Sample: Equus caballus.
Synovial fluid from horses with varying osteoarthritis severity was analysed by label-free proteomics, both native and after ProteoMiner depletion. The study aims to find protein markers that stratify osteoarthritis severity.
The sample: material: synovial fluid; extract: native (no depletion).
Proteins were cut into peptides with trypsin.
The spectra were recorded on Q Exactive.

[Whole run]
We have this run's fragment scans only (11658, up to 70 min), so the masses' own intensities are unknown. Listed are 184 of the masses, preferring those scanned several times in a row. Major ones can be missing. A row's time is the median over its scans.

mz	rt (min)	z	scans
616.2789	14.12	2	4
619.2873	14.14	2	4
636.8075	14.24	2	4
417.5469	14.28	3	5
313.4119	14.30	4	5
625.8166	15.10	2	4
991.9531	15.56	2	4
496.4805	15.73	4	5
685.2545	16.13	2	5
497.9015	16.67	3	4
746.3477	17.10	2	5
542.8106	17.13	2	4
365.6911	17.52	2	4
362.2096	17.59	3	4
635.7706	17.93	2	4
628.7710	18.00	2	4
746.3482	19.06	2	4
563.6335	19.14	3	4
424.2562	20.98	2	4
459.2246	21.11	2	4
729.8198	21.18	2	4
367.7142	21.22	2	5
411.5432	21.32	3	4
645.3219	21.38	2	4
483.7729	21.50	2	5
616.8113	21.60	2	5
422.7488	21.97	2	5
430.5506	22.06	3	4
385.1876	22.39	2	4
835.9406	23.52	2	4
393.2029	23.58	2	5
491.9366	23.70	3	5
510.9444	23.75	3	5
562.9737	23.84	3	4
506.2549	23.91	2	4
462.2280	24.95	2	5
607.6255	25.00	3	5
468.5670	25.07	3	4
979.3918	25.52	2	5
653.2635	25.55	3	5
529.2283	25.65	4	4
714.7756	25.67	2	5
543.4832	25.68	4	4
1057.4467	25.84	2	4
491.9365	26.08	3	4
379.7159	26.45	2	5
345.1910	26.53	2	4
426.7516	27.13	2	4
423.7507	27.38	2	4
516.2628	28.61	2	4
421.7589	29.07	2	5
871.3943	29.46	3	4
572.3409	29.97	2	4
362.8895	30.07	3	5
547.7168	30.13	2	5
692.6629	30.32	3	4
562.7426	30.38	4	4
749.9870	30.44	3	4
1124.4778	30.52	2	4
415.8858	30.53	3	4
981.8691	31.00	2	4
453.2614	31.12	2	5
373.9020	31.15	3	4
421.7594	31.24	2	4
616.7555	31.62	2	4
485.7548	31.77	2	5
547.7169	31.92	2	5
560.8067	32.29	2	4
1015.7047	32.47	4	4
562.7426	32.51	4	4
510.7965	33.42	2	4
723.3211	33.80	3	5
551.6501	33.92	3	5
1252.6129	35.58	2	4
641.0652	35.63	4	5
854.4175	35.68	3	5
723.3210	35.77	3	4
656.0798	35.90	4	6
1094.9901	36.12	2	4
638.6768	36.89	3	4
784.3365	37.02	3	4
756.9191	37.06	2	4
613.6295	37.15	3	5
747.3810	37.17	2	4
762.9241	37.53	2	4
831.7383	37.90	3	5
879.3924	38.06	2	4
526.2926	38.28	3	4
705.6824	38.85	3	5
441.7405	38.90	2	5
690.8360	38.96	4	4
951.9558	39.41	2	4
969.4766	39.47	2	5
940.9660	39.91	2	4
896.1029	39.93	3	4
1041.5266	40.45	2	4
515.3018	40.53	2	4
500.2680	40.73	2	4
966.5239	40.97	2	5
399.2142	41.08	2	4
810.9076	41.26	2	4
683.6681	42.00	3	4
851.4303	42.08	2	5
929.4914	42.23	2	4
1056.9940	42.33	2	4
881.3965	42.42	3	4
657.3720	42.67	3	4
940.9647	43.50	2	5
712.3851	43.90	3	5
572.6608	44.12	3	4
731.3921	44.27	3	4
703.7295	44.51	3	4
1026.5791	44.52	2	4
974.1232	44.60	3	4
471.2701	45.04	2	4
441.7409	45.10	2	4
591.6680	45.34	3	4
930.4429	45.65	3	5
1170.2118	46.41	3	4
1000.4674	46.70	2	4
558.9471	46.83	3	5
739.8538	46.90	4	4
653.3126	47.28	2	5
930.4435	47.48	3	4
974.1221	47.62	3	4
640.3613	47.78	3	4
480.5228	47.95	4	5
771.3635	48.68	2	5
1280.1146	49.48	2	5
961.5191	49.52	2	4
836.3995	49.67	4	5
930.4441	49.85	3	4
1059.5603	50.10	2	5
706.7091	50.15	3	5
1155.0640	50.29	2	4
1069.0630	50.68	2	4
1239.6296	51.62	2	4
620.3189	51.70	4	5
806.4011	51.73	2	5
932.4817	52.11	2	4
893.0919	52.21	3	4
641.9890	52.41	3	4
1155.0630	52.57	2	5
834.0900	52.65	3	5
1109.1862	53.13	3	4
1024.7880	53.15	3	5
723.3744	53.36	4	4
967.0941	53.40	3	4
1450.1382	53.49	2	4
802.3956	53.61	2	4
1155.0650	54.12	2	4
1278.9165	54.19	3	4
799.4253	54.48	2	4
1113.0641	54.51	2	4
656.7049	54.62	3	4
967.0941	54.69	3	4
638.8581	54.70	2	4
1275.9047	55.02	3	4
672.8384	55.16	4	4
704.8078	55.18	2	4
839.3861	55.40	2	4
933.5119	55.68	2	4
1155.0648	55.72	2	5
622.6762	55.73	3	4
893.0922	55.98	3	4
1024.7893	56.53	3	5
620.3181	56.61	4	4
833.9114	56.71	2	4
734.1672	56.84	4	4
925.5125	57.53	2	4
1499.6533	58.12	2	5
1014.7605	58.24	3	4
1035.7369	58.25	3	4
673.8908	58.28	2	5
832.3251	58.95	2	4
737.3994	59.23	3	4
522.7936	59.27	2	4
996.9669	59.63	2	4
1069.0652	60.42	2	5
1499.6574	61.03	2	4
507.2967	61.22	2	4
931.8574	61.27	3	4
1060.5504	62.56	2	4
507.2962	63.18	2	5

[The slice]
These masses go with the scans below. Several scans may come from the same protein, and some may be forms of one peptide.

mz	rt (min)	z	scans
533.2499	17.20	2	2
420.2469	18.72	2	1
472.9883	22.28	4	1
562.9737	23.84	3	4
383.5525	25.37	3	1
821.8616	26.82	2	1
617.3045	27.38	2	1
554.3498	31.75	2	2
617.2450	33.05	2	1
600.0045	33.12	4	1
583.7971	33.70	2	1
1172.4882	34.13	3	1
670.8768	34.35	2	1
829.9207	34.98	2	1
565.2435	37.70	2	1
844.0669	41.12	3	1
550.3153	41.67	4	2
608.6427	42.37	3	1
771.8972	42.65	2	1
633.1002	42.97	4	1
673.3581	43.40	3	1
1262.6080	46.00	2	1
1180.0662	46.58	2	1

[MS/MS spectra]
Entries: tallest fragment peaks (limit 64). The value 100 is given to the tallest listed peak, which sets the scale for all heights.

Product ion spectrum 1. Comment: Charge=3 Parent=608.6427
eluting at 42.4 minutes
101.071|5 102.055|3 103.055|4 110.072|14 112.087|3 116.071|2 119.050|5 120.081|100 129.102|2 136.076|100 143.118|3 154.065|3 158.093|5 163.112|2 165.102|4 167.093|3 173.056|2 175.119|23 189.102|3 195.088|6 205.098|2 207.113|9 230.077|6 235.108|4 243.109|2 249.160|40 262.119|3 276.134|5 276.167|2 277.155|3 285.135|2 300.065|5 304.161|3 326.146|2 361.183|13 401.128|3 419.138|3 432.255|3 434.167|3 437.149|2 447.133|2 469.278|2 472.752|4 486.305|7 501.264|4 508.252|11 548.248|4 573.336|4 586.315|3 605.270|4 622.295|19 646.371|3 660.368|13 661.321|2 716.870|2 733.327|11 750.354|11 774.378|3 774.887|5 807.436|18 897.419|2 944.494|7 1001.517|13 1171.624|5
Call: YIDGGFGLGHFSSPLTR
Certainty: 99%
Other contenders: none
Fragment ions: immonium H = 110.072, immonium R-NH3 = 112.087, immonium F = 120.081, immonium Y = 136.076, y(1)-NH3 = 158.093, int GH-CO = 167.093, int DG = 173.056, y(1) = 175.119, int GH = 195.088, int GF = 205.098, int FS-CO = 207.113, int DGG = 230.077, int FS = 235.108, a(2) = 249.160, int GGF = 262.119, y(2) = 276.167, b(2) = 277.155, int HF = 285.135, y(4)-NH3 = 469.278, y(8)(2+) = 472.752, y(4) = 486.305, y(9)(2+) = 501.264, y(5) = 573.336, y(11)(2+) = 586.315, y(6) = 660.368, y(14)(2+) = 716.870, y(15)(2+) = 774.378, y(15)(2+) isotope = 774.887, y(7) = 807.436, y(8) = 944.494, y(9) = 1001.517, y(11) = 1171.624

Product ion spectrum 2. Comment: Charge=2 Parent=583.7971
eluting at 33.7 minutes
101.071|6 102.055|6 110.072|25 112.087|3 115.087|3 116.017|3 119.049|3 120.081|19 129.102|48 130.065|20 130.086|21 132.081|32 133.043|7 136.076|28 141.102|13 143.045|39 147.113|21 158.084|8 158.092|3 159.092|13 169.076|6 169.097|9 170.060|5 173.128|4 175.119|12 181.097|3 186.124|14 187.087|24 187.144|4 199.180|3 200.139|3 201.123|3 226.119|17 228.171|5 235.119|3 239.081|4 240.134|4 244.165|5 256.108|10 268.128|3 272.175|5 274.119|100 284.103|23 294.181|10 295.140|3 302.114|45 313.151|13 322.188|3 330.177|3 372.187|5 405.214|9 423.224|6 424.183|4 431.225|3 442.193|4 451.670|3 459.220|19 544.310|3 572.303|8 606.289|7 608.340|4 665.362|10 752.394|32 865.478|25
Call: DWLSGK[Carbamidomethyl]EFK
Certainty: 75%
Other contenders: none
Fragment ions: immonium E = 102.055, immonium F = 120.081, y(1)-H2O = 129.102, y(1)-NH3 = 130.086, y(1) = 147.113, immonium W = 159.092, int LS-CO = 173.128, int LS = 201.123, a(2) = 274.119, b(2)-H2O = 284.103, y(2) = 294.181, b(2) = 302.114, int SGK[Carbamidomethyl] = 330.177, int GK[Carbamidomethyl]E = 372.187, y(3)-H2O = 405.214, y(3) = 423.224, int SGK[Carbamidomethyl]E = 459.220, y(4) = 608.340, y(5) = 665.362, y(6) = 752.394, y(7) = 865.478

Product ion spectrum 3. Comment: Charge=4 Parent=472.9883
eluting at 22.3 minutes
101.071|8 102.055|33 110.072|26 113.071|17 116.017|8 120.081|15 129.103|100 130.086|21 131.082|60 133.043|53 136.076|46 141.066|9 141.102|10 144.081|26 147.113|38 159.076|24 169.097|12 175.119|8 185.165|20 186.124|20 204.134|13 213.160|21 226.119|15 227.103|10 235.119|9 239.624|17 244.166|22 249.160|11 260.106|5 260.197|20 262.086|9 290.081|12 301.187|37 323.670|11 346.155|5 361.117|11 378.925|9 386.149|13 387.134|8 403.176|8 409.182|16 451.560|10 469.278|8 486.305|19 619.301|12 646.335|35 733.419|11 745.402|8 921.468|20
Call: ASGTKLPEC[Carbamidomethyl]EAVC[Carbamidomethyl]GK[Carbamidomethyl]PK
Certainty: 35%
Other contenders: none
Fragment ions: immonium E = 102.055, y(1)-H2O = 129.103, y(1)-NH3 = 130.086, a(2) = 131.082, immonium C(cam) = 133.043, b(2)-H2O = 141.066, y(1) = 147.113, b(2) = 159.076, y(2) = 244.166, y(5)(2+) = 323.670, int C[Carbamidomethyl]EA = 361.117, int PEC[Carbamidomethyl] = 387.134, int C[Carbamidomethyl]GK[Carbamidomethyl] = 403.176, y(4)-NH3 = 469.278, y(4) = 486.305, y(5) = 646.335, y(6) = 745.402

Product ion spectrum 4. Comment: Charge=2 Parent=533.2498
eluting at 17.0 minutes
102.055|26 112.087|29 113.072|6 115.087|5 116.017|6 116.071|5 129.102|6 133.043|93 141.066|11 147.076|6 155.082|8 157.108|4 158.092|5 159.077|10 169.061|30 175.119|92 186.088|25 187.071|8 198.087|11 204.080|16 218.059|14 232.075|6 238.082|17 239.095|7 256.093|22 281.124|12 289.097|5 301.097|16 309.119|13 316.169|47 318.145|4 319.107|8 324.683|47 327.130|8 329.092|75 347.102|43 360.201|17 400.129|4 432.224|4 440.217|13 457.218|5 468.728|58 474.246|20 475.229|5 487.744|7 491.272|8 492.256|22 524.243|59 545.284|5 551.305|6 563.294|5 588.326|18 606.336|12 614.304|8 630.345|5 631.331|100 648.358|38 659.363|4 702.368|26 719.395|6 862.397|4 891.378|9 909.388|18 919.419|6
Call: EGC[Carbamidomethyl]APGYRR
Certainty: 99%
Other contenders: none
Fragment ions: a(1) = 102.055, immonium R-NH3 = 112.087, immonium C(cam) = 133.043, int PG = 155.082, y(1)-H2O = 157.108, y(1)-NH3 = 158.092, a(2) = 159.077, b(2)-H2O = 169.061, y(1) = 175.119, b(2) = 187.071, int C[Carbamidomethyl]A-CO = 204.080, int GC[Carbamidomethyl] = 218.059, int C[Carbamidomethyl]A = 232.075, int GC[Carbamidomethyl]A = 289.097, y(5)-NH3(2+) = 316.169, int PGY = 318.145, a(3) = 319.107, y(5)(2+) = 324.683, b(3)-H2O = 329.092, b(3) = 347.102, y(6)(2+) = 360.201, b(4)-H2O = 400.129, y(7)(2+) = 440.217, y(8)(2+) = 468.728, int PGYR = 474.246, parent-H2O(2+) = 524.243, y(4) = 551.305, y(5)-NH3 = 631.331, y(5) = 648.358, y(6)-NH3 = 702.368, y(6) = 719.395, y(7)-NH3 = 862.397, b(8) = 891.378, y(8)-NH3 = 919.419

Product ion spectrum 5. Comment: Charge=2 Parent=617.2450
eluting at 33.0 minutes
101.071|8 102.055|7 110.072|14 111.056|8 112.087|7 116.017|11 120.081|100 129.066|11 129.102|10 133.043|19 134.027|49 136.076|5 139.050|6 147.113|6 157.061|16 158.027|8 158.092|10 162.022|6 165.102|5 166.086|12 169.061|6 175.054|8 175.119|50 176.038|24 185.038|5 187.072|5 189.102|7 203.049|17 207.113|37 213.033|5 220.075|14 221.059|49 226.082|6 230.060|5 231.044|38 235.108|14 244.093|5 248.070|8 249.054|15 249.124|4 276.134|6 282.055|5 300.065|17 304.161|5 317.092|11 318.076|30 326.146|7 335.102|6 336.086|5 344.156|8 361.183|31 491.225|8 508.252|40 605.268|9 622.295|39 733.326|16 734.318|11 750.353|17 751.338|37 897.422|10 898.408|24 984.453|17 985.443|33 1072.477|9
Call: none found
Seems to contain ions of: C[Carbamidomethyl]SSFQNFGER (2+), giving y(1) = 175.119, b(2) = 248.070, y(2) = 304.161, b(3) = 335.102, y(3) = 361.183, y(4) = 508.252, y(5) = 622.295, y(6) = 750.353, y(7) = 897.422, y(8) = 984.453

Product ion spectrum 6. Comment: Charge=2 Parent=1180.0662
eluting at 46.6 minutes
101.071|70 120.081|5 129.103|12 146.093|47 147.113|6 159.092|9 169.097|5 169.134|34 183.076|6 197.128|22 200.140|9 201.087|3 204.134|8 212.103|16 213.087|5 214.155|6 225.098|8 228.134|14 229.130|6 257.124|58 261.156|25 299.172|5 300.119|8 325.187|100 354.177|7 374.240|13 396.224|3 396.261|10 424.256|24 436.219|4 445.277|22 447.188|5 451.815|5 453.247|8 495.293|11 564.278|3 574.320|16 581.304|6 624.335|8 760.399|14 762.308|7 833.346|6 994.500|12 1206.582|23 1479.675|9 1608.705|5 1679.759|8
Call: [Carbamidomethyl]-AQPVQVAEGSEPDSFWEALGGK
Certainty: 65%
Other contenders: none
Fragment ions: a(1) = 101.071, immonium F = 120.081, y(1)-H2O = 129.103, y(1) = 147.113, immonium W = 159.092, int PV-CO = 169.134, int AE-H2O = 183.076, int PV = 197.128, int VQ-CO = 200.140, int AE = 201.087, y(2) = 204.134, int PD = 213.087, int VQ = 228.134, a(2) = 229.130, b(2) = 257.124, y(3) = 261.156, int QVA = 299.172, int PDS = 300.119, int QPV = 325.187, b(3) = 354.177, y(4) = 374.240, int PVQV = 424.256, b(4)-NH3 = 436.219, y(5) = 445.277, int PDSF = 447.188, b(4) = 453.247, int PVQVA = 495.293, b(5)-NH3 = 564.278, y(6) = 574.320, b(5) = 581.304, int PVQVAE = 624.335, y(7) = 760.399, int PDSFWE = 762.308, y(9) = 994.500, y(11) = 1206.582, y(14) = 1479.675, y(15) = 1608.705, y(16) = 1679.759

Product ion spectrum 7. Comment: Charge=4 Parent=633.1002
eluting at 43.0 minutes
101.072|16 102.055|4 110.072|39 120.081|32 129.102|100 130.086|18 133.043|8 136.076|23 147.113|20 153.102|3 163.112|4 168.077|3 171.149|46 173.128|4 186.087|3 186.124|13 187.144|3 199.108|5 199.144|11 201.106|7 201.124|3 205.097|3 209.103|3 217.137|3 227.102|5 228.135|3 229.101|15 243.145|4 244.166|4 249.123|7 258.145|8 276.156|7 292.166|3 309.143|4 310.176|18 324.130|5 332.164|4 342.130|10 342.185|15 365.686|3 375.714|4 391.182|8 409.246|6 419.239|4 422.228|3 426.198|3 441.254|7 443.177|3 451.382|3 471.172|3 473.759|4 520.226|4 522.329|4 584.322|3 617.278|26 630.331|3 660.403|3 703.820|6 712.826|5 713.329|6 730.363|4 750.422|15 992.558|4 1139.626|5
Call: VVQGKEPAHLMSLFGGKPMIVYK
Certainty: 90%
Other contenders: none
Fragment ions: immonium Q = 101.072, immonium E = 102.055, immonium H = 110.072, immonium F = 120.081, y(1)-H2O = 129.102, y(1)-NH3 = 130.086, immonium Y = 136.076, y(1) = 147.113, a(2) = 171.149, int SL-CO = 173.128, int QG = 186.087, int GK = 186.124, int EP-CO = 199.108, b(2) = 199.144, int PM-CO = 201.106, int SL = 201.124, int FG = 205.097, int AH = 209.103, int EP = 227.102, int VQ = 228.135, int PM = 229.101, int GGK = 243.145, int KE = 258.145, y(2)-H2O = 292.166, y(2) = 310.176, int LMS = 332.164, int PMI = 342.185, y(6)(2+) = 375.714, y(3) = 409.246, int PAHL = 419.239, int PMIV = 441.254, b(9)(2+) = 473.759, y(4) = 522.329, b(12)-H2O(2+) = 630.331, y(6) = 750.422, y(9) = 992.558, y(10) = 1139.626

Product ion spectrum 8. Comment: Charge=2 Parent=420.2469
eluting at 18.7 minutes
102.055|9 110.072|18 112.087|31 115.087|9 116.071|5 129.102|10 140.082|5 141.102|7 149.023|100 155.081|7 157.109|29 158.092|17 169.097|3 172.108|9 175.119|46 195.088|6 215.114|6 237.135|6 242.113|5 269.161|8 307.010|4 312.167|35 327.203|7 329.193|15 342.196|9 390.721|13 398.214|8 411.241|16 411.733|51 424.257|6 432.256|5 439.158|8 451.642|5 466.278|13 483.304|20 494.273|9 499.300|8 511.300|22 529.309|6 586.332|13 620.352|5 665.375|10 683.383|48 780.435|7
Call: RPSGIPGR
Certainty: 99%
Other contenders: none
Fragment ions: immonium R-NH3 = 112.087, int PG = 155.081, y(1)-H2O = 157.109, y(1)-NH3 = 158.092, y(1) = 175.119, y(2)-NH3 = 215.114, b(2)-NH3 = 237.135, int PSG = 242.113, y(3)-NH3 = 312.167, y(3) = 329.193, y(7)(2+) = 342.196, b(4) = 398.214, parent-H2O(2+) = 411.241, parent-NH3(2+) = 411.733, a(5) = 483.304, b(5)-NH3 = 494.273, y(5) = 499.300, b(5) = 511.300, y(6) = 586.332, b(7) = 665.375, y(7) = 683.383

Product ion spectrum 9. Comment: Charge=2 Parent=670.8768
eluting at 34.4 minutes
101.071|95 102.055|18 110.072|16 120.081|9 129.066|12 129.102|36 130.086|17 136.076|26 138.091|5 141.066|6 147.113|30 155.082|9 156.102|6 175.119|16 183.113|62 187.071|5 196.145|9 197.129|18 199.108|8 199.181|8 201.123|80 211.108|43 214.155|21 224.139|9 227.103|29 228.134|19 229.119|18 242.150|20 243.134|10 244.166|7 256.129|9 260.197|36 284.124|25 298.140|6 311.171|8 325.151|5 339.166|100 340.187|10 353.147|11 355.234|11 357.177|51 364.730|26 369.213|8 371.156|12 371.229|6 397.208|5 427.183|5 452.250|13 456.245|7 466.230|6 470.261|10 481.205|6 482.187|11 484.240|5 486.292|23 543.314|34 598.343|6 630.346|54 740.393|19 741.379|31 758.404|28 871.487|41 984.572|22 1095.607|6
Call: EVQLIQSGPELK
Certainty: 99%
Other contenders: none
Fragment ions: immonium Q = 101.071, a(1) = 102.055, y(1)-H2O = 129.102, y(1)-NH3 = 130.086, y(1) = 147.113, int GP = 155.082, int PE-CO = 199.108, a(2) = 201.123, b(2)-H2O = 211.108, int QL-CO = 214.155, int PE = 227.103, int VQ = 228.134, b(2) = 229.119, int QL = 242.150, int EL = 243.134, y(2) = 260.197, int GPE = 284.124, b(3)-H2O = 339.166, int PEL = 340.187, int QLI = 355.234, b(3) = 357.177, int SGPE = 371.156, y(3)-H2O = 371.229, int GPEL = 397.208, b(4)-H2O = 452.250, b(4) = 470.261, y(4) = 486.292, y(5) = 543.314, y(6) = 630.346, y(7)-H2O = 740.393, y(7)-NH3 = 741.379, y(7) = 758.404, y(8) = 871.487, y(9) = 984.572, y(10)-NH3 = 1095.607

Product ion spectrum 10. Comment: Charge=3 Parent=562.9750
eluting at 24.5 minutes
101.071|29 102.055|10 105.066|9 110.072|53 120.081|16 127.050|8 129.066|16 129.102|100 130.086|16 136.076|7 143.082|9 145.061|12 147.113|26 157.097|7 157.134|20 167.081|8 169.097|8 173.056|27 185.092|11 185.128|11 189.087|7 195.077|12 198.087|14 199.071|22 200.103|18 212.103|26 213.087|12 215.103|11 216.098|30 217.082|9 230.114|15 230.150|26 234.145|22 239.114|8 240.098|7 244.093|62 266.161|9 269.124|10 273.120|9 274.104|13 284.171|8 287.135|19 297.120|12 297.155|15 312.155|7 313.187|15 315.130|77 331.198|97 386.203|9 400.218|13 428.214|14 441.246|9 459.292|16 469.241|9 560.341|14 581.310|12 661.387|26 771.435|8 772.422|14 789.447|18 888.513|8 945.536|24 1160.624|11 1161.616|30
Call: VN[Deamidated]GAAISQGVQTTKPSK
Certainty: 95%
Other contenders: none
Fragment ions: immonium Q = 101.071, y(1)-H2O = 129.102, y(1)-NH3 = 130.086, y(1) = 147.113, y(3)-H2O(2+) = 157.097, int GAA = 200.103, b(2) = 215.103, y(4)(2+) = 230.150, y(2) = 234.145, int N[Deamidated]GA = 244.093, int SQG = 273.120, y(3)-H2O = 313.187, int N[Deamidated]GAA = 315.130, y(3) = 331.198, int ISQG = 386.203, int AISQ = 400.218, y(4) = 459.292, y(5) = 560.341, y(6) = 661.387, y(7)-H2O = 771.435, y(7)-NH3 = 772.422, y(7) = 789.447, y(8) = 888.513, y(9) = 945.536, y(11) = 1160.624

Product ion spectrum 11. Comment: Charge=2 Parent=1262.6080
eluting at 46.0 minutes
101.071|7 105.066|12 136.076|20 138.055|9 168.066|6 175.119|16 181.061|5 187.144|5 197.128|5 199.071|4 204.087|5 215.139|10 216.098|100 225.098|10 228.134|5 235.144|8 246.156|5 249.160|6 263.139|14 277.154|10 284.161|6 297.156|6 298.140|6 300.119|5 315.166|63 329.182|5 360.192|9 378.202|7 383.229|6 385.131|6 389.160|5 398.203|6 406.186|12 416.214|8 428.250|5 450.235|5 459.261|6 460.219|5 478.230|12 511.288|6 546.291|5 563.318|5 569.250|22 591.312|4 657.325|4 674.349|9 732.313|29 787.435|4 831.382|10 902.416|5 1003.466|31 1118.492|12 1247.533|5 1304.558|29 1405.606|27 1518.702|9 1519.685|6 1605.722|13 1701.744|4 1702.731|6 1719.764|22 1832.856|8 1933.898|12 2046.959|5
Call: SQVYLTLNSLTGEDTAVYYC[Carbamidomethyl]AR
Certainty: 99%
Other contenders: none
Fragment ions: immonium Q = 101.071, immonium Y = 136.076, y(1) = 175.119, int LT-CO = 187.144, int LT-H2O = 197.128, b(2)-NH3 = 199.071, int LT = 215.139, b(2) = 216.098, int QV = 228.134, int VY-CO = 235.144, y(2) = 246.156, int YL-CO = 249.160, int VY = 263.139, int YL = 277.154, b(3)-H2O = 297.156, b(3)-NH3 = 298.140, b(3) = 315.166, int TLN = 329.182, int YLT-H2O = 360.192, int YLT = 378.202, y(3)-NH3 = 389.160, y(3) = 406.186, int TLNS = 416.214, int LNSL = 428.250, a(4) = 450.235, b(4)-H2O = 460.219, b(4) = 478.230, a(5) = 563.318, y(4) = 569.250, b(5) = 591.312, b(6)-H2O = 674.349, y(5) = 732.313, b(7)-H2O = 787.435, y(6) = 831.382, y(7) = 902.416, y(8) = 1003.466, y(9) = 1118.492, y(10) = 1247.533, y(11) = 1304.558, y(12) = 1405.606, y(13) = 1518.702, y(14) = 1605.722, y(15)-H2O = 1701.744, y(15)-NH3 = 1702.731, y(15) = 1719.764, y(16) = 1832.856, y(17) = 1933.898

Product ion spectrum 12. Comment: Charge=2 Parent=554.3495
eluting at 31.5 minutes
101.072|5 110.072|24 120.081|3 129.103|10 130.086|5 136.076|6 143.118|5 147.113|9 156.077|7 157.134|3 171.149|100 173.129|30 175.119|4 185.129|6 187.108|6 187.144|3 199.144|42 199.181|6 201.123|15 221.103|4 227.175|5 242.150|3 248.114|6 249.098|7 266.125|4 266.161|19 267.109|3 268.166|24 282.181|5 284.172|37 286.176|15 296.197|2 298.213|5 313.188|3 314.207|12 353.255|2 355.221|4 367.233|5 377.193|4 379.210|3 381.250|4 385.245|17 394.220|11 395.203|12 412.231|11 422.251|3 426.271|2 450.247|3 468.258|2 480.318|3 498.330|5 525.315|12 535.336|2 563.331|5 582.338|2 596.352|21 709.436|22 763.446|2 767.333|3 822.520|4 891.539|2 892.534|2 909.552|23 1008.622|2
Call: VVSILAIQHK
Certainty: 99%
Other contenders: none
Fragment ions: immonium Q = 101.072, immonium H = 110.072, y(1)-H2O = 129.103, y(1)-NH3 = 130.086, y(1) = 147.113, int LA-CO = 157.134, a(2) = 171.149, int SI-CO = 173.129, int LA = 185.129, int VS = 187.108, b(2) = 199.144, int IL-CO = 199.181, int SI = 201.123, int IL = 227.175, int IQ = 242.150, int QH = 266.125, y(2)-H2O = 266.161, b(3)-H2O = 268.166, y(2) = 284.172, b(3) = 286.176, int SIL-H2O = 296.197, int ILA = 298.213, int AIQ = 313.188, int SIL = 314.207, y(6)(2+) = 355.221, int IQH = 379.210, b(4)-H2O = 381.250, int SILA = 385.245, y(3)-H2O = 394.220, y(3)-NH3 = 395.203, y(3) = 412.231, int LAIQ = 426.271, int AIQH = 450.247, y(4) = 525.315, y(5) = 596.352, y(6) = 709.436, y(7) = 822.520, y(8)-H2O = 891.539, y(8)-NH3 = 892.534, y(8) = 909.552, y(9) = 1008.622

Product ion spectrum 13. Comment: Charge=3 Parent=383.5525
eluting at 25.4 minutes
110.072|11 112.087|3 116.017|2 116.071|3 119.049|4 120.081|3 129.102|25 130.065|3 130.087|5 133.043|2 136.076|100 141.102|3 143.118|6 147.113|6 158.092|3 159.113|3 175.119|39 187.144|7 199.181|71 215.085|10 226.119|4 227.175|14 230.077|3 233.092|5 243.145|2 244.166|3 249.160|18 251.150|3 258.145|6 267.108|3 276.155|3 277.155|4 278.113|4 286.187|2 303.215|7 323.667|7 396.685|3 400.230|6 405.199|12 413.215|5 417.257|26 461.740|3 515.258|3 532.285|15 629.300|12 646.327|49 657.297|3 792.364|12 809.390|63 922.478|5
Call: unassigned

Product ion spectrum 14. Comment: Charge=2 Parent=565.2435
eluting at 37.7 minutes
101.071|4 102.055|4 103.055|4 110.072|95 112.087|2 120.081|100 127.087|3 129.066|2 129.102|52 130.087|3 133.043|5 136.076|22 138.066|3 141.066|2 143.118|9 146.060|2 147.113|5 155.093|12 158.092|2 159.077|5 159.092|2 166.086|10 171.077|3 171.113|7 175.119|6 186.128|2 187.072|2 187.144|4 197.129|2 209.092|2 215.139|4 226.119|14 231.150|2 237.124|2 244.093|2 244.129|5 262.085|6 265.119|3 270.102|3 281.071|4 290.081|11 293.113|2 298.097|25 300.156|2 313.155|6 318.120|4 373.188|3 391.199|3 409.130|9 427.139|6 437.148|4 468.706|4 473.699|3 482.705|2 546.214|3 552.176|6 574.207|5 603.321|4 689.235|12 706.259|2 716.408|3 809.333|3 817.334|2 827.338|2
Call: HC[Carbamidomethyl]EFDKFF
Certainty: 98%
Other contenders: none
Fragment ions: immonium E = 102.055, immonium H = 110.072, immonium F = 120.081, immonium C(cam) = 133.043, y(1) = 166.086, int DK = 244.129, int C[Carbamidomethyl]E-CO = 262.085, a(2) = 270.102, int C[Carbamidomethyl]E = 290.081, b(2) = 298.097, y(2) = 313.155, int FDK = 391.199, b(3)-H2O = 409.130, b(3) = 427.139, int C[Carbamidomethyl]EF = 437.148, b(7)-H2O(2+) = 473.699, b(7)(2+) = 482.705, a(4) = 546.214, int C[Carbamidomethyl]EFD = 552.176, b(4) = 574.207, b(5) = 689.235, b(6) = 817.334

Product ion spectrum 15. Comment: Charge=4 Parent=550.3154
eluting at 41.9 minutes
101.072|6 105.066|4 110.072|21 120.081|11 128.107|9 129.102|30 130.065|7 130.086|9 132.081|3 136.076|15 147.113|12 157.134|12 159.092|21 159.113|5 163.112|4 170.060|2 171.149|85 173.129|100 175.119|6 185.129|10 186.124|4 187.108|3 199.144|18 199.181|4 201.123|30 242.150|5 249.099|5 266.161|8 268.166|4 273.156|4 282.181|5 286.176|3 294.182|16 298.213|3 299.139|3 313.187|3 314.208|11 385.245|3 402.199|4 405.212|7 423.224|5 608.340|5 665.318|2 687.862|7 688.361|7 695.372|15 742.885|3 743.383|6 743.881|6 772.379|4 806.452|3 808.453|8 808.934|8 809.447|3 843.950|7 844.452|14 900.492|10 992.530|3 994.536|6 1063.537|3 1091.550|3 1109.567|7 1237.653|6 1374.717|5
Against scan 12, this peptide measures about 1090.55 Da heavier. Shared peaks include scan 12's b(2), b(3) and y(1). Shifted by that mass, divided by the ion's charge: that scan's y(2) to 1374.717 (y(11) here), y(6)(2+) to 900.492 (y(15)(2+) here).
Call: VVSILAIQHKDWLSGKEFK
Certainty: 99%
Other contenders: none
Fragment ions: immonium Q = 101.072, immonium H = 110.072, immonium F = 120.081, y(1)-H2O = 129.102, y(1)-NH3 = 130.086, y(1) = 147.113, int LA-CO = 157.134, immonium W = 159.092, int VS-CO = 159.113, a(2) = 171.149, int SI-CO = 173.129, int LA = 185.129, int GK = 186.124, int VS = 187.108, b(2) = 199.144, int SI = 201.123, int IQ = 242.150, int HK = 266.161, b(3)-H2O = 268.166, int SGK = 273.156, b(3) = 286.176, y(2) = 294.182, int ILA = 298.213, int AIQ = 313.187, int SIL = 314.208, int SILA = 385.245, int SGKE = 402.199, y(3)-H2O = 405.212, y(3) = 423.224, y(5) = 608.340, y(11)(2+) = 687.862, y(11)(2+) isotope = 688.361, y(6) = 695.372, y(12)-H2O(2+) = 742.885, y(12)-NH3(2+) = 743.383, y(12)-NH3(2+) isotope = 743.881, y(7) = 808.453, y(14)(2+) = 843.950, y(15)(2+) = 900.492, y(8) = 994.536, y(9)-H2O = 1091.550, y(9) = 1109.567, y(10) = 1237.653, y(11) = 1374.717

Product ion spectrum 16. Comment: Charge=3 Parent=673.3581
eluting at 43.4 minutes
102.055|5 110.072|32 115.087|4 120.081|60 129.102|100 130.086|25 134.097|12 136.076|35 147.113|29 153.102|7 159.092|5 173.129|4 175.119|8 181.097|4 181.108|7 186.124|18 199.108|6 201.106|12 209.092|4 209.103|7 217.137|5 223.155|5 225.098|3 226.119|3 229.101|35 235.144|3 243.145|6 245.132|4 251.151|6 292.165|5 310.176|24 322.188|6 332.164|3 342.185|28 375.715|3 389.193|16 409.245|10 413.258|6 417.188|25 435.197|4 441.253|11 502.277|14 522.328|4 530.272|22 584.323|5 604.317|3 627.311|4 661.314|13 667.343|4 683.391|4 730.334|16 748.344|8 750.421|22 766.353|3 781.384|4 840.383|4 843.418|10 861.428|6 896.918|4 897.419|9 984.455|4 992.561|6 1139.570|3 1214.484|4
Against scan 7, the neutral mass is about 511.32 Da lighter. Shared peaks include scan 7's y(1), y(2), y(3), y(4), y(6), y(6)(2+) and y(9).
Call: EPAHLMSLFGGKPMIVYK
Certainty: 90%
Other contenders: none
Fragment ions: a(1) = 102.055, immonium H = 110.072, immonium F = 120.081, y(1)-H2O = 129.102, y(1)-NH3 = 130.086, immonium Y = 136.076, y(1) = 147.113, int AH-CO = 181.108, int GK = 186.124, a(2) = 199.108, int PM-CO = 201.106, b(2)-H2O = 209.092, int AH = 209.103, int LM-CO = 217.137, int HL-CO = 223.155, int PM = 229.101, int GGK = 243.145, int LM = 245.132, int HL = 251.151, y(2)-H2O = 292.165, y(2) = 310.176, int AHL = 322.188, int LMS = 332.164, int PMI = 342.185, y(6)(2+) = 375.715, y(3) = 409.245, b(4)-H2O = 417.188, b(4) = 435.197, int PMIV = 441.253, y(4) = 522.328, b(5)-H2O = 530.272, int PMIVY = 604.317, b(6)-H2O = 661.314, b(7)-H2O = 748.344, y(6) = 750.421, b(7) = 766.353, b(8)-H2O = 861.428, y(9) = 992.561

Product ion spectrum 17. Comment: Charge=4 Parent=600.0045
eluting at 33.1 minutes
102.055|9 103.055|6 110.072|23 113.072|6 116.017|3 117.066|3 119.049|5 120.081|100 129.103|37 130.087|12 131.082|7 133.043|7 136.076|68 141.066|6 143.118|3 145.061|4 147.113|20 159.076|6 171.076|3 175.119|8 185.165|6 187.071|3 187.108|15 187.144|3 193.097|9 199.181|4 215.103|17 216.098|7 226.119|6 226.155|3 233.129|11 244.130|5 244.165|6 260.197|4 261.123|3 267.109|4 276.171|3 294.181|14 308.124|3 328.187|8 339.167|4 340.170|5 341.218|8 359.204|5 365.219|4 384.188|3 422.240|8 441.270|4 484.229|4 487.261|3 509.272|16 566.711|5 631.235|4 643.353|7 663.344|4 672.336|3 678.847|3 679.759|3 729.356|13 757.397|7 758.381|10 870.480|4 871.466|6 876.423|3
Call: GTDKC[Carbamidomethyl]AC[Carbamidomethyl]SN[Deamidated]HEPYFGYSGAFK
Certainty: 90%
Other contenders: none
Fragment ions: immonium E = 102.055, immonium H = 110.072, int SG-CO = 117.066, immonium F = 120.081, y(1)-H2O = 129.103, y(1)-NH3 = 130.087, a(2) = 131.082, immonium C(cam) = 133.043, immonium Y = 136.076, b(2)-H2O = 141.066, int SG = 145.061, y(1) = 147.113, b(2) = 159.076, int SGA = 216.098, int PY-CO = 233.129, int DK = 244.130, int PY = 261.123, int HE = 267.109, y(2)-H2O = 276.171, y(2) = 294.181, int GYS = 308.124, y(3) = 365.219, b(4)-H2O = 384.188, y(4) = 422.240, y(5) = 509.272, b(10)(2+) = 566.711, b(11)(2+) = 631.235, y(6) = 672.336, b(12)(2+) = 679.759, y(7) = 729.356, y(8) = 876.423

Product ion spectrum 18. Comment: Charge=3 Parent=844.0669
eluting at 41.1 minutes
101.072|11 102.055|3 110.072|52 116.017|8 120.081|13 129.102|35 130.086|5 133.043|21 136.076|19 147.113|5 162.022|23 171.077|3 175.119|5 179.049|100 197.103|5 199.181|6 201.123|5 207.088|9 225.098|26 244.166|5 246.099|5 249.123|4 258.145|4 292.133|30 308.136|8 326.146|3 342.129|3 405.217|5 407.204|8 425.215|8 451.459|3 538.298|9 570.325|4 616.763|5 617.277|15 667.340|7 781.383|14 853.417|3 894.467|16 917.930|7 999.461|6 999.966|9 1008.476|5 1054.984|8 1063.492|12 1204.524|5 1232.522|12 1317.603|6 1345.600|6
Call: HSTVLENLPQEADRDEYQLLC[Carbamidomethyl]
Certainty: 99%
Other contenders: none
Fragment ions: immonium Q = 101.072, immonium E = 102.055, immonium H = 110.072, immonium C(cam) = 133.043, immonium Y = 136.076, y(1) = 179.049, a(2) = 197.103, int TV = 201.123, b(2)-H2O = 207.088, b(2) = 225.098, y(2) = 292.133, b(3)-H2O = 308.136, b(3) = 326.146, y(3) = 405.217, b(4)-H2O = 407.204, b(4) = 425.215, b(5) = 538.298, b(6) = 667.340, b(7) = 781.383, b(15)(2+) = 853.417, b(8) = 894.467, b(16)(2+) = 917.930, b(17)(2+) = 999.461, b(17)(2+) isotope = 999.966, b(18)-NH3(2+) = 1054.984, b(18)(2+) = 1063.492

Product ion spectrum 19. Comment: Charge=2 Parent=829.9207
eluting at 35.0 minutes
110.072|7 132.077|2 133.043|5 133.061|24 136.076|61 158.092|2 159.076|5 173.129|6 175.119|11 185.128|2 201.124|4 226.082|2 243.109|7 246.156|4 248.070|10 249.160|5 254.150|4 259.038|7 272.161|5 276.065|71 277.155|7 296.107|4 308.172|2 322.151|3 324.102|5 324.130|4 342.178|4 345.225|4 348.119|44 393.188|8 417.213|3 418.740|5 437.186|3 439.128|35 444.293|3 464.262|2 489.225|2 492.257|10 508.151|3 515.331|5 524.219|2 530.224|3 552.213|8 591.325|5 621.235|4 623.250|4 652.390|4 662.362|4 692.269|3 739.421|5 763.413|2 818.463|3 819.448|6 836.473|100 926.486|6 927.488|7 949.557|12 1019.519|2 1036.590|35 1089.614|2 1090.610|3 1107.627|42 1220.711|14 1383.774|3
Call: DC[Carbamidomethyl]YLASIPSHAVVAR
Certainty: 99%
Other contenders: none
Fragment ions: immonium H = 110.072, immonium C(cam) = 133.043, immonium Y = 136.076, y(1)-NH3 = 158.092, int AS = 159.076, int SI-CO = 173.129, y(1) = 175.119, int LA = 185.128, int SI = 201.124, y(2) = 246.156, a(2) = 248.070, int YL-CO = 249.160, int LAS-H2O = 254.150, int LAS = 272.161, b(2) = 276.065, int YL = 277.155, int C[Carbamidomethyl]Y-CO = 296.107, int HAV = 308.172, int PSH = 322.151, int C[Carbamidomethyl]Y = 324.102, y(3) = 345.225, int PSHA = 393.188, y(8)(2+) = 418.740, int C[Carbamidomethyl]YL = 437.186, b(3) = 439.128, y(4) = 444.293, int PSHAV = 492.257, y(5) = 515.331, a(4) = 524.219, b(4) = 552.213, int PSHAVV = 591.325, b(5) = 623.250, y(6) = 652.390, b(6)-H2O = 692.269, y(7) = 739.421, y(8)-H2O = 818.463, y(8)-NH3 = 819.448, y(8) = 836.473, y(9) = 949.557, y(10) = 1036.590, y(11)-H2O = 1089.614, y(11)-NH3 = 1090.610, y(11) = 1107.627, y(12) = 1220.711, y(13) = 1383.774

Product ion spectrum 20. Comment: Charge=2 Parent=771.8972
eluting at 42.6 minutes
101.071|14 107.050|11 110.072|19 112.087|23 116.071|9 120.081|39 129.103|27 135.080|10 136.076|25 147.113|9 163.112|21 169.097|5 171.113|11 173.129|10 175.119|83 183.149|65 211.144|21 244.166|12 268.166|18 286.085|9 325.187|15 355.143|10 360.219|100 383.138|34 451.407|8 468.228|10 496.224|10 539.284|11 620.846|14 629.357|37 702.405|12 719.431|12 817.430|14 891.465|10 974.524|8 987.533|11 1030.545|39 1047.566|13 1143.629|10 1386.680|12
Call: C[Pyro-carbamidomethyl]AAPLGGVDFQLRR
Certainty: 40%
Other contenders: none
Fragment ions: immonium Q = 101.071, immonium R-NH3 = 112.087, immonium F = 120.081, y(1) = 175.119, int PLG = 268.166, b(3) = 286.085, int PLGG = 325.187, a(4) = 355.143, b(4) = 383.138, a(5) = 468.228, b(5) = 496.224, int PLGGVD = 539.284, y(11)-NH3(2+) = 620.846, y(11)(2+) = 629.357, y(5)-NH3 = 702.405, y(5) = 719.431, y(6)-NH3 = 817.430, y(9)-NH3 = 1030.545, y(9) = 1047.566, y(10)-NH3 = 1143.629

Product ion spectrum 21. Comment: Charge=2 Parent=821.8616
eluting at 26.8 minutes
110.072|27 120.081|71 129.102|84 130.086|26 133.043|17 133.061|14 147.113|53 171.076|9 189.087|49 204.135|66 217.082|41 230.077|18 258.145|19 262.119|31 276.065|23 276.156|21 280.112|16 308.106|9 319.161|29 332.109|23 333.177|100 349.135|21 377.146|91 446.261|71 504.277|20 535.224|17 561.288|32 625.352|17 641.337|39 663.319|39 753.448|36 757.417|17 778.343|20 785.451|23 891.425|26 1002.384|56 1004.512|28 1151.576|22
Call: SEDC[Carbamidomethyl]FILDHGKDGK, carrying a sodium ion in place of a proton (+21.982 Da) at an undetermined site
Certainty: 90%
Other contenders: none
Fragment ions: immonium H = 110.072, immonium F = 120.081, y(1)-H2O = 129.102, y(1)-NH3 = 130.086, immonium C(cam) = 133.043, y(1) = 147.113, a(2) = 189.087, y(2) = 204.135, b(2) = 217.082, int DC[Carbamidomethyl] = 276.065, int C[Carbamidomethyl]F-CO = 280.112, int C[Carbamidomethyl]F = 308.106, y(3) = 319.161, b(3) = 332.109, y(5) = 504.277, y(6) = 641.337, y(7) = 778.343, y(8) = 891.425, b(8) = 1002.384, y(9) = 1004.512, y(10) = 1151.576

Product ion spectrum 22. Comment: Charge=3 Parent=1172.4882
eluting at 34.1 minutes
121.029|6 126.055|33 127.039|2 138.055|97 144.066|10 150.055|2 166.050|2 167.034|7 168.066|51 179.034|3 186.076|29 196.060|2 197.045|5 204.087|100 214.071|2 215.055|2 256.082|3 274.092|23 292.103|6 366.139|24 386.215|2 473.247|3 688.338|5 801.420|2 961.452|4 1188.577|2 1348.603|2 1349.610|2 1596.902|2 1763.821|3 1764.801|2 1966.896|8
Call: NSTLC[Carbamidomethyl]NLC[Carbamidomethyl]IGSASGPGR, carrying an N-glycan of composition HexNAc4Hex4NeuAc1 (+1751.624 Da) at an undetermined site
Certainty: 90%
Other contenders: none
Fragment ions: HexNAc fragment = 138.055, HexNAc fragment = 144.066, HexNAc-2H2O = 168.066, HexNAc-H2O = 186.076, HexNAc = 204.087, NeuAc-H2O = 274.092, NeuAc = 292.103, HexHexNAc = 366.139, y(4) = 386.215, y(5) = 473.247, y(8) = 688.338, y(9) = 801.420, y(10) = 961.452, y(12) = 1188.577, y(13) = 1348.603, y(13) isotope = 1349.610, Y0 = 1763.821, Y1 = 1966.896

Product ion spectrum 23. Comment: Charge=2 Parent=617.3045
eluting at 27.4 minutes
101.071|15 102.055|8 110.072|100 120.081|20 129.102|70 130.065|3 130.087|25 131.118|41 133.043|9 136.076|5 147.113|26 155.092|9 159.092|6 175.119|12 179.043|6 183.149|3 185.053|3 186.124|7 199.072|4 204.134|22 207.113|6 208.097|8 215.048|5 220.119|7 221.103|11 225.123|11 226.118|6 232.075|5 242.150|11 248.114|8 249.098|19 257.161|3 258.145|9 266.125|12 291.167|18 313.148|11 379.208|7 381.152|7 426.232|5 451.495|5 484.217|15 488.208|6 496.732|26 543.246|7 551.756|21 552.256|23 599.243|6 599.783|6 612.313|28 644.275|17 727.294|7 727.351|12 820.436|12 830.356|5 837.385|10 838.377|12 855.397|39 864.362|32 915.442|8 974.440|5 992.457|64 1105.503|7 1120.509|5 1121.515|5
Call: IQHQDWLSGK with a sodium ion in place of a proton (+21.982 Da) (unlocalised)
Certainty: 90%
Other contenders: none
Fragment ions: immonium Q = 101.071, immonium H = 110.072, y(1)-H2O = 129.102, y(1)-NH3 = 130.087, y(1) = 147.113, immonium W = 159.092, y(2)-H2O = 186.124, y(2) = 204.134, b(2)-NH3 = 225.123, b(2) = 242.150, int LSG = 258.145, int QH = 266.125, y(3) = 291.167, b(3) = 379.208, y(8)(2+) = 496.732, y(9)-H2O(2+) = 551.756, y(9)-H2O(2+) isotope = 552.256, b(5) = 644.275, b(6) = 830.356, y(7)-H2O = 837.385, y(7)-NH3 = 838.377, y(7) = 855.397, y(8)-H2O = 974.440, y(8) = 992.457, y(9) = 1120.509, y(9) isotope = 1121.515

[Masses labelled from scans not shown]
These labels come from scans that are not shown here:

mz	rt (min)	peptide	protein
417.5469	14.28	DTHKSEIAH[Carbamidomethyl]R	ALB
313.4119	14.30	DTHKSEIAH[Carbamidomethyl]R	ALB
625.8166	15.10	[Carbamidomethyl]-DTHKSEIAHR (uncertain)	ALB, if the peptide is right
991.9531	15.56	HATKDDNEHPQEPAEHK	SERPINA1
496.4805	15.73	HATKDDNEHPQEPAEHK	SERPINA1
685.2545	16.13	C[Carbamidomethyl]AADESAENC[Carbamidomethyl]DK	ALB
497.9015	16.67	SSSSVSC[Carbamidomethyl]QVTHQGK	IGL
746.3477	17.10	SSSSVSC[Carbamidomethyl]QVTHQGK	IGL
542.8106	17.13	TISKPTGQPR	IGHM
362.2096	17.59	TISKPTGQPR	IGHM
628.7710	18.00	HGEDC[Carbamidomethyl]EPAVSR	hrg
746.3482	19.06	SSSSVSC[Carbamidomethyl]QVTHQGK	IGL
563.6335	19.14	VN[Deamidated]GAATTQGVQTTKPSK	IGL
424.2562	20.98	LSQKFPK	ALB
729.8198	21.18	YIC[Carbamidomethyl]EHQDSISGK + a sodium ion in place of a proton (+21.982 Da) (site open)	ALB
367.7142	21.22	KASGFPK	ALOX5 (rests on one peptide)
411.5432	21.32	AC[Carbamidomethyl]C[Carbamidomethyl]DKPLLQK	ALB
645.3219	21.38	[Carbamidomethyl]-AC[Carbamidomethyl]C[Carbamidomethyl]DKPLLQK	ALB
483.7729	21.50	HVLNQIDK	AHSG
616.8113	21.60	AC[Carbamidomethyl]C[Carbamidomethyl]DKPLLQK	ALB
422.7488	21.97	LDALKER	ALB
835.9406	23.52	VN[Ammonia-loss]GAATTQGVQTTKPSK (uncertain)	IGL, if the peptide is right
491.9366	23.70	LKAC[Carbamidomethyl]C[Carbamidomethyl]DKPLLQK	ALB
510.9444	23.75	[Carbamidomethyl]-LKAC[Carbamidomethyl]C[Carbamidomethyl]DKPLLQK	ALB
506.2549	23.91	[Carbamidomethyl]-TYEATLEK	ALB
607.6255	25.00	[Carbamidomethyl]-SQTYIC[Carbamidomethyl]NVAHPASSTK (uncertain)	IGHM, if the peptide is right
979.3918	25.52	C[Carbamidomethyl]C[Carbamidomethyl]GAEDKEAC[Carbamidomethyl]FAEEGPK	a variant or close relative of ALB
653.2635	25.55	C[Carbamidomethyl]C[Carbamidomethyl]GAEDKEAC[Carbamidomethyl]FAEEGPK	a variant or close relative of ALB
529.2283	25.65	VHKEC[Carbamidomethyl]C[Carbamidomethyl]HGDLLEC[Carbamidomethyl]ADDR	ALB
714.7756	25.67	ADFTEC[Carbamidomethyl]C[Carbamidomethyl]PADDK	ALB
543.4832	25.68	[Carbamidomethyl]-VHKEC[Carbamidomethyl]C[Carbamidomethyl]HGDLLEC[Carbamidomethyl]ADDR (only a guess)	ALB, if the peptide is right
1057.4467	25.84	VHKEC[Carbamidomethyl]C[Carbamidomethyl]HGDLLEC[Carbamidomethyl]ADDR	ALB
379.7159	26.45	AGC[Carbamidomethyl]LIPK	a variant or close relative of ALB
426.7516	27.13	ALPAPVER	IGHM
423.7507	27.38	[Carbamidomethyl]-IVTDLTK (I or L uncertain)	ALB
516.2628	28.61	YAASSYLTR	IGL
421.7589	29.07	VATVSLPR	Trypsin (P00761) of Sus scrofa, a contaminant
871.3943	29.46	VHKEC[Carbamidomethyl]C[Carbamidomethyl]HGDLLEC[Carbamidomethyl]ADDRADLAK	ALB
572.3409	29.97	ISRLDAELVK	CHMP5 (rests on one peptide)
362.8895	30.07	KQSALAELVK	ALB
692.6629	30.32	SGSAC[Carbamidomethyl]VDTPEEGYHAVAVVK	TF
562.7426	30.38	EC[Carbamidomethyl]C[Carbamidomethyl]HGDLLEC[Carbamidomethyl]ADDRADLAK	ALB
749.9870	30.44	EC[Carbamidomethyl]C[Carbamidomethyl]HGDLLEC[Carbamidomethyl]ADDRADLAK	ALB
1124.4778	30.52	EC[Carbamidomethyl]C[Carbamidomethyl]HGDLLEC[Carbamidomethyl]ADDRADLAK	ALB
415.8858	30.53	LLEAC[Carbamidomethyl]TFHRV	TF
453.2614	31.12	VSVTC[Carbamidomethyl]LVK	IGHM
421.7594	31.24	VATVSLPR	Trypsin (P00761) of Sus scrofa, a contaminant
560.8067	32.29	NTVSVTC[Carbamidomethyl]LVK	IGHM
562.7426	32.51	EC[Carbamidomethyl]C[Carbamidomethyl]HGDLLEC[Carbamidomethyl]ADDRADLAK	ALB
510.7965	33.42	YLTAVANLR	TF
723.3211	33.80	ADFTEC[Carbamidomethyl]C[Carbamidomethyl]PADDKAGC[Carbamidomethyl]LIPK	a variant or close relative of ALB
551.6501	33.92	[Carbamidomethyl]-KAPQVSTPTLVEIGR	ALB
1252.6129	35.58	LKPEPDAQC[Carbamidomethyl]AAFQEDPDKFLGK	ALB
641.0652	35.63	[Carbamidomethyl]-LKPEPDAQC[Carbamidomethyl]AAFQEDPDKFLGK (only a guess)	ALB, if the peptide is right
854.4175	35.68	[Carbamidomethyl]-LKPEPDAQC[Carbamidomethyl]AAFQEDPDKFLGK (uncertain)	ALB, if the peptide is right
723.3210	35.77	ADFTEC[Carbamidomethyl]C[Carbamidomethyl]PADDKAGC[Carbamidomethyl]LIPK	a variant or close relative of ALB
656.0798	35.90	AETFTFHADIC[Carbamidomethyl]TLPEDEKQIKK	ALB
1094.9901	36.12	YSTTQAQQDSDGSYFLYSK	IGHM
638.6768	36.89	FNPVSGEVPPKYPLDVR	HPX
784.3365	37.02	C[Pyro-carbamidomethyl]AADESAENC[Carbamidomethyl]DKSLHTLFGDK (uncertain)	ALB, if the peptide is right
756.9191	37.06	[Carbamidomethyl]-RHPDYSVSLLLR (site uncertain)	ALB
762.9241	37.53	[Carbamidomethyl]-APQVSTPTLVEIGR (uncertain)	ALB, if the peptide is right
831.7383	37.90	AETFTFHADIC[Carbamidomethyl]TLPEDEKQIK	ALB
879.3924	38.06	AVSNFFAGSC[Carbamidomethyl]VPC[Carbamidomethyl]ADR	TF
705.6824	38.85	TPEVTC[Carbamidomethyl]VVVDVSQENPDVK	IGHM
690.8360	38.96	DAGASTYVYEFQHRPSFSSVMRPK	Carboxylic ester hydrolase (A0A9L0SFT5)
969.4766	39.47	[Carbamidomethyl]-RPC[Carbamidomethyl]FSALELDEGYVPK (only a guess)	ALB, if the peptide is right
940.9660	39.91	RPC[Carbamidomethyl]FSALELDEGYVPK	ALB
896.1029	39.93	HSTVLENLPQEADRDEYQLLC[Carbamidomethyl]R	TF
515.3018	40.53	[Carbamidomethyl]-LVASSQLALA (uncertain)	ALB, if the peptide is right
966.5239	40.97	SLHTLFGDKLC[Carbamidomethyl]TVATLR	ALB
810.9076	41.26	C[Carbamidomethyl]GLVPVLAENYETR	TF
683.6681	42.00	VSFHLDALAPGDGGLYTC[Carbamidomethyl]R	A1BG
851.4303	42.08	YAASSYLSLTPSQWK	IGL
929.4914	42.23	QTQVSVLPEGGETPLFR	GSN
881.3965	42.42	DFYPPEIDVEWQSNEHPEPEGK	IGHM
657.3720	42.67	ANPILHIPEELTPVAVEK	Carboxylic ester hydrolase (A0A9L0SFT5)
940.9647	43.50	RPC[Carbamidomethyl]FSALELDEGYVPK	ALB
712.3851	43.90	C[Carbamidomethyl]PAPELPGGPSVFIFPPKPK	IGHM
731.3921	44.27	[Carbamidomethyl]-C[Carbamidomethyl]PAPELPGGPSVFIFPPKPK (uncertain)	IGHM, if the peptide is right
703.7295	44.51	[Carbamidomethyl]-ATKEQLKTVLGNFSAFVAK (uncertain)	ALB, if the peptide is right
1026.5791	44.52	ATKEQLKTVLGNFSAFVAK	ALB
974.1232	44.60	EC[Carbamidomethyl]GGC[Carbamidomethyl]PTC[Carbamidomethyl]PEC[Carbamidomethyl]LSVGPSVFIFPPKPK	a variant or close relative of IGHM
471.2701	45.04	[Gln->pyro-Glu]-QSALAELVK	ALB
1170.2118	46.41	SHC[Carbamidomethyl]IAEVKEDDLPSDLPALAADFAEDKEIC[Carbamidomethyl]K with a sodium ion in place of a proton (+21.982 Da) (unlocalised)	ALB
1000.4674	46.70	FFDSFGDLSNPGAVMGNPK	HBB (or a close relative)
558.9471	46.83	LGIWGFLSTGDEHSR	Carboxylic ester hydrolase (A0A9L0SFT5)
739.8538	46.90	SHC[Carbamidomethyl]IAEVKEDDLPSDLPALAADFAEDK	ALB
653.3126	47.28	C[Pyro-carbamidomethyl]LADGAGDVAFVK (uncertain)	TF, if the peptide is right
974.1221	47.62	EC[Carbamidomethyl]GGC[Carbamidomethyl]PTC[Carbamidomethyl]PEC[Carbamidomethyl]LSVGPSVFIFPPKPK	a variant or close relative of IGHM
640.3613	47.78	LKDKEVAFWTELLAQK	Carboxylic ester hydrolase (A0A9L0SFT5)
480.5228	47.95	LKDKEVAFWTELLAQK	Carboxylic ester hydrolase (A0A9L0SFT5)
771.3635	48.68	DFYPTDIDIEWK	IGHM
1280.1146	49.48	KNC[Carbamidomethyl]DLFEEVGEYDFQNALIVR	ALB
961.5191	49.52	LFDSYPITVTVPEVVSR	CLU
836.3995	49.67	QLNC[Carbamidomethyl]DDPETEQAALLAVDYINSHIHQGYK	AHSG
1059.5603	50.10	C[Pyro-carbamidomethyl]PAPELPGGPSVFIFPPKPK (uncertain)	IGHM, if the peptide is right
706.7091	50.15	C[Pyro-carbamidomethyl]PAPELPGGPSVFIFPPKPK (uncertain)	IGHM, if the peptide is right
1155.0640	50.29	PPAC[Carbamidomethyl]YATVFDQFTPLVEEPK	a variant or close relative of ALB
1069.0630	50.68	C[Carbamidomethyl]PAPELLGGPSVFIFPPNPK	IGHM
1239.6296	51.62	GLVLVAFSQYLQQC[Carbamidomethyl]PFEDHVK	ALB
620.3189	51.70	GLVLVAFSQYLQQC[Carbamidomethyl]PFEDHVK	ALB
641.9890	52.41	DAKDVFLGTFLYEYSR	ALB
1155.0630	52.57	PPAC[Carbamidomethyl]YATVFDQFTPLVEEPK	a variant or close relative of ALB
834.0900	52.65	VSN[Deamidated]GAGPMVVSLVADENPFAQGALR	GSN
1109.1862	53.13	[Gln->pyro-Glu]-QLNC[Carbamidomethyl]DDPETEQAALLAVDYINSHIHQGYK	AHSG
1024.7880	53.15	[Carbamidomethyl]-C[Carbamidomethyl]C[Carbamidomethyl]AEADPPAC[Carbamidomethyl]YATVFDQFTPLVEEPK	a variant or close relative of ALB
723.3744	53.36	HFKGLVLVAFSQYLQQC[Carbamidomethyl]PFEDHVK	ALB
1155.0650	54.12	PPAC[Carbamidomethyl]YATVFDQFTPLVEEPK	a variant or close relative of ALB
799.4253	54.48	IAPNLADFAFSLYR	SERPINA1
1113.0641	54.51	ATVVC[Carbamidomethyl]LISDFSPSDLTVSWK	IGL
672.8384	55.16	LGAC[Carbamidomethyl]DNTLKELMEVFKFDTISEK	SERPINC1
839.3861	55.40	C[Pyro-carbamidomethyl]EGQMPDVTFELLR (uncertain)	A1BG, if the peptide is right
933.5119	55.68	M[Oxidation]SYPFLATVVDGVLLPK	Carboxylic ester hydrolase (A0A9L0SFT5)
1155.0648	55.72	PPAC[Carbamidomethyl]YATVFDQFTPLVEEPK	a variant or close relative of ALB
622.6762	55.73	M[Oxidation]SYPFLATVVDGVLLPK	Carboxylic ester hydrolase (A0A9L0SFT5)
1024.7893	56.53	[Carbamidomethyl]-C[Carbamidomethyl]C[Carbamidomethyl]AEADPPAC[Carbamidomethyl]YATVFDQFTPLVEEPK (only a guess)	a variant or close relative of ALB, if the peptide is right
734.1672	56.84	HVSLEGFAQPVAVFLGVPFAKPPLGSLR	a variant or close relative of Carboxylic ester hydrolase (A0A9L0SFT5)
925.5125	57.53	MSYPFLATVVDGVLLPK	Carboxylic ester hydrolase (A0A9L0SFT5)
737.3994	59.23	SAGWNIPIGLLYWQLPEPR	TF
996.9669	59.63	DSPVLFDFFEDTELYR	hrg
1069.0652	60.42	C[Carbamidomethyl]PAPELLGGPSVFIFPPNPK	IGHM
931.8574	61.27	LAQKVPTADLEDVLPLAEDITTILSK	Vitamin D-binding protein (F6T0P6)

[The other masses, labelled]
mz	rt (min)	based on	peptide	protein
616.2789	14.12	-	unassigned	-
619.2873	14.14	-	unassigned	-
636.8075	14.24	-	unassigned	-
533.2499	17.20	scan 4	EGC[Carbamidomethyl]APGYRR	TF
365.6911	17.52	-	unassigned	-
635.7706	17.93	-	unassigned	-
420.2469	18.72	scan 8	RPSGIPGR	Ig-like domain-containing protein (A0A3Q2I2H1)
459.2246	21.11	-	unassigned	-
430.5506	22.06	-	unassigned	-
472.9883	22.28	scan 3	ASGTKLPEC[Carbamidomethyl]EAVC[Carbamidomethyl]GK[Carbamidomethyl]PK (only a guess)	Haptoglobin (F6XWM5), if the peptide is right
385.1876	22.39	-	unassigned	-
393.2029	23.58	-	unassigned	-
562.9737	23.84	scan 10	VN[Deamidated]GAAISQGVQTTKPSK	a variant or close relative of IGL
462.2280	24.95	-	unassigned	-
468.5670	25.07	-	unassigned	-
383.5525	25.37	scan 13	unassigned	-
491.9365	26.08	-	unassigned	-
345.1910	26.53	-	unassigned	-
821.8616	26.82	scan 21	SEDC[Carbamidomethyl]FILDHGKDGK and a sodium ion in place of a proton (+21.982 Da), position not fixed by the fragments	GSN
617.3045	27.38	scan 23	IQHQDWLSGK + a sodium ion in place of a proton (+21.982 Da) (site open)	IGHM
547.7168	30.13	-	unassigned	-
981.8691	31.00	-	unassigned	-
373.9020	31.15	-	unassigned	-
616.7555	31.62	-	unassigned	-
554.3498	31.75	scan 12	VVSILAIQHK	IGHM
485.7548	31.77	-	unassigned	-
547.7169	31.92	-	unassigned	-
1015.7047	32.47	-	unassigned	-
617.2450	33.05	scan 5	unassigned	-
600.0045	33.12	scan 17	GTDKC[Carbamidomethyl]AC[Carbamidomethyl]SN[Deamidated]HEPYFGYSGAFK	TF
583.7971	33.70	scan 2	DWLSGK[Carbamidomethyl]EFK (uncertain)	IGHM, if the peptide is right
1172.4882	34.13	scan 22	NSTLC[Carbamidomethyl]NLC[Carbamidomethyl]IGSASGPGR and an N-glycan of composition HexNAc4Hex4NeuAc1 (+1751.624 Da), position not fixed by the fragments	TF
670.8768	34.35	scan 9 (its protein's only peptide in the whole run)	EVQLIQSGPELK	Ig-like domain-containing protein (A0A3Q2H306) (rests on one peptide)
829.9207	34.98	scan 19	DC[Carbamidomethyl]YLASIPSHAVVAR	TF
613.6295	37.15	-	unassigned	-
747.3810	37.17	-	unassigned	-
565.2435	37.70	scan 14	HC[Carbamidomethyl]EFDKFF	TF
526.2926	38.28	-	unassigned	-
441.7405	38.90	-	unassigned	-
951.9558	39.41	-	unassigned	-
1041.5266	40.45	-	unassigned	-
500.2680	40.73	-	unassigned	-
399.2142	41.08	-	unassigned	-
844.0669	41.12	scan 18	HSTVLENLPQEADRDEYQLLC[Carbamidomethyl]	TF
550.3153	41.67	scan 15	VVSILAIQHKDWLSGKEFK	IGHM
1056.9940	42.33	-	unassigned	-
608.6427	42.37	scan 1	YIDGGFGLGHFSSPLTR	G6PC1
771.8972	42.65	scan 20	C[Pyro-carbamidomethyl]AAPLGGVDFQLRR (only a guess)	A1BG, if the peptide is right
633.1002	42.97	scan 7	VVQGKEPAHLMSLFGGKPMIVYK	GSN
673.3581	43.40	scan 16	EPAHLMSLFGGKPMIVYK	GSN
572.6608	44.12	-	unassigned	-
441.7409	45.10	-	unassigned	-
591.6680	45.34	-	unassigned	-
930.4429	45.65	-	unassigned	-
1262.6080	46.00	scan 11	SQVYLTLNSLTGEDTAVYYC[Carbamidomethyl]AR	IGHM
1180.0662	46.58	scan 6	[Carbamidomethyl]-AQPVQVAEGSEPDSFWEALGGK (uncertain)	GSN, if the peptide is right
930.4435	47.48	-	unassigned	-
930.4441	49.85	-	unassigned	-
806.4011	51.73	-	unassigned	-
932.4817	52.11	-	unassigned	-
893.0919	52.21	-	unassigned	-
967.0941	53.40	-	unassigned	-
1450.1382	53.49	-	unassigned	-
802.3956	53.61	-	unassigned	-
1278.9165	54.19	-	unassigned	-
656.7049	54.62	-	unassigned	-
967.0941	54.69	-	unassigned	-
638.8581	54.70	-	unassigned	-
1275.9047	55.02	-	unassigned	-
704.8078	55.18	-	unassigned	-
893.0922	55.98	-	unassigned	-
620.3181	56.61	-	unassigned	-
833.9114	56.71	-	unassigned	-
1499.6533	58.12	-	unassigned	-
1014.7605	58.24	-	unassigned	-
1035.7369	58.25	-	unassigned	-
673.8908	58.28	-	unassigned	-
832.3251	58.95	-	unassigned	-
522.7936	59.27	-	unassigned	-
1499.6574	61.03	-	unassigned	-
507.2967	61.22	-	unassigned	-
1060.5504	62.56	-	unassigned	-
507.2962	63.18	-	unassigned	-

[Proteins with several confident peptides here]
- Scans 4, 14, 17, 18, 19 and 22: 6 peptides of Serotransferrin (TF, P27425). These scans cover residues 194-214, 228-248, 261-275, 497-504 and 506-531 of its 706 residues.
- Scans 7, 16 and 21: 3 peptides of Gelsolin (GSN, Q28372). These scans cover residues 277-290 and 475-497 of its 731 residues. Scan 6 may belong here too.
- Scans 11, 12 and 15: 3 peptides of Immunoglobulin heavy constant mu (IGHM, A0A5F5PLA4). These scans cover residues 95-116 and 309-327 of its 525 residues. Scan 2 may belong here too.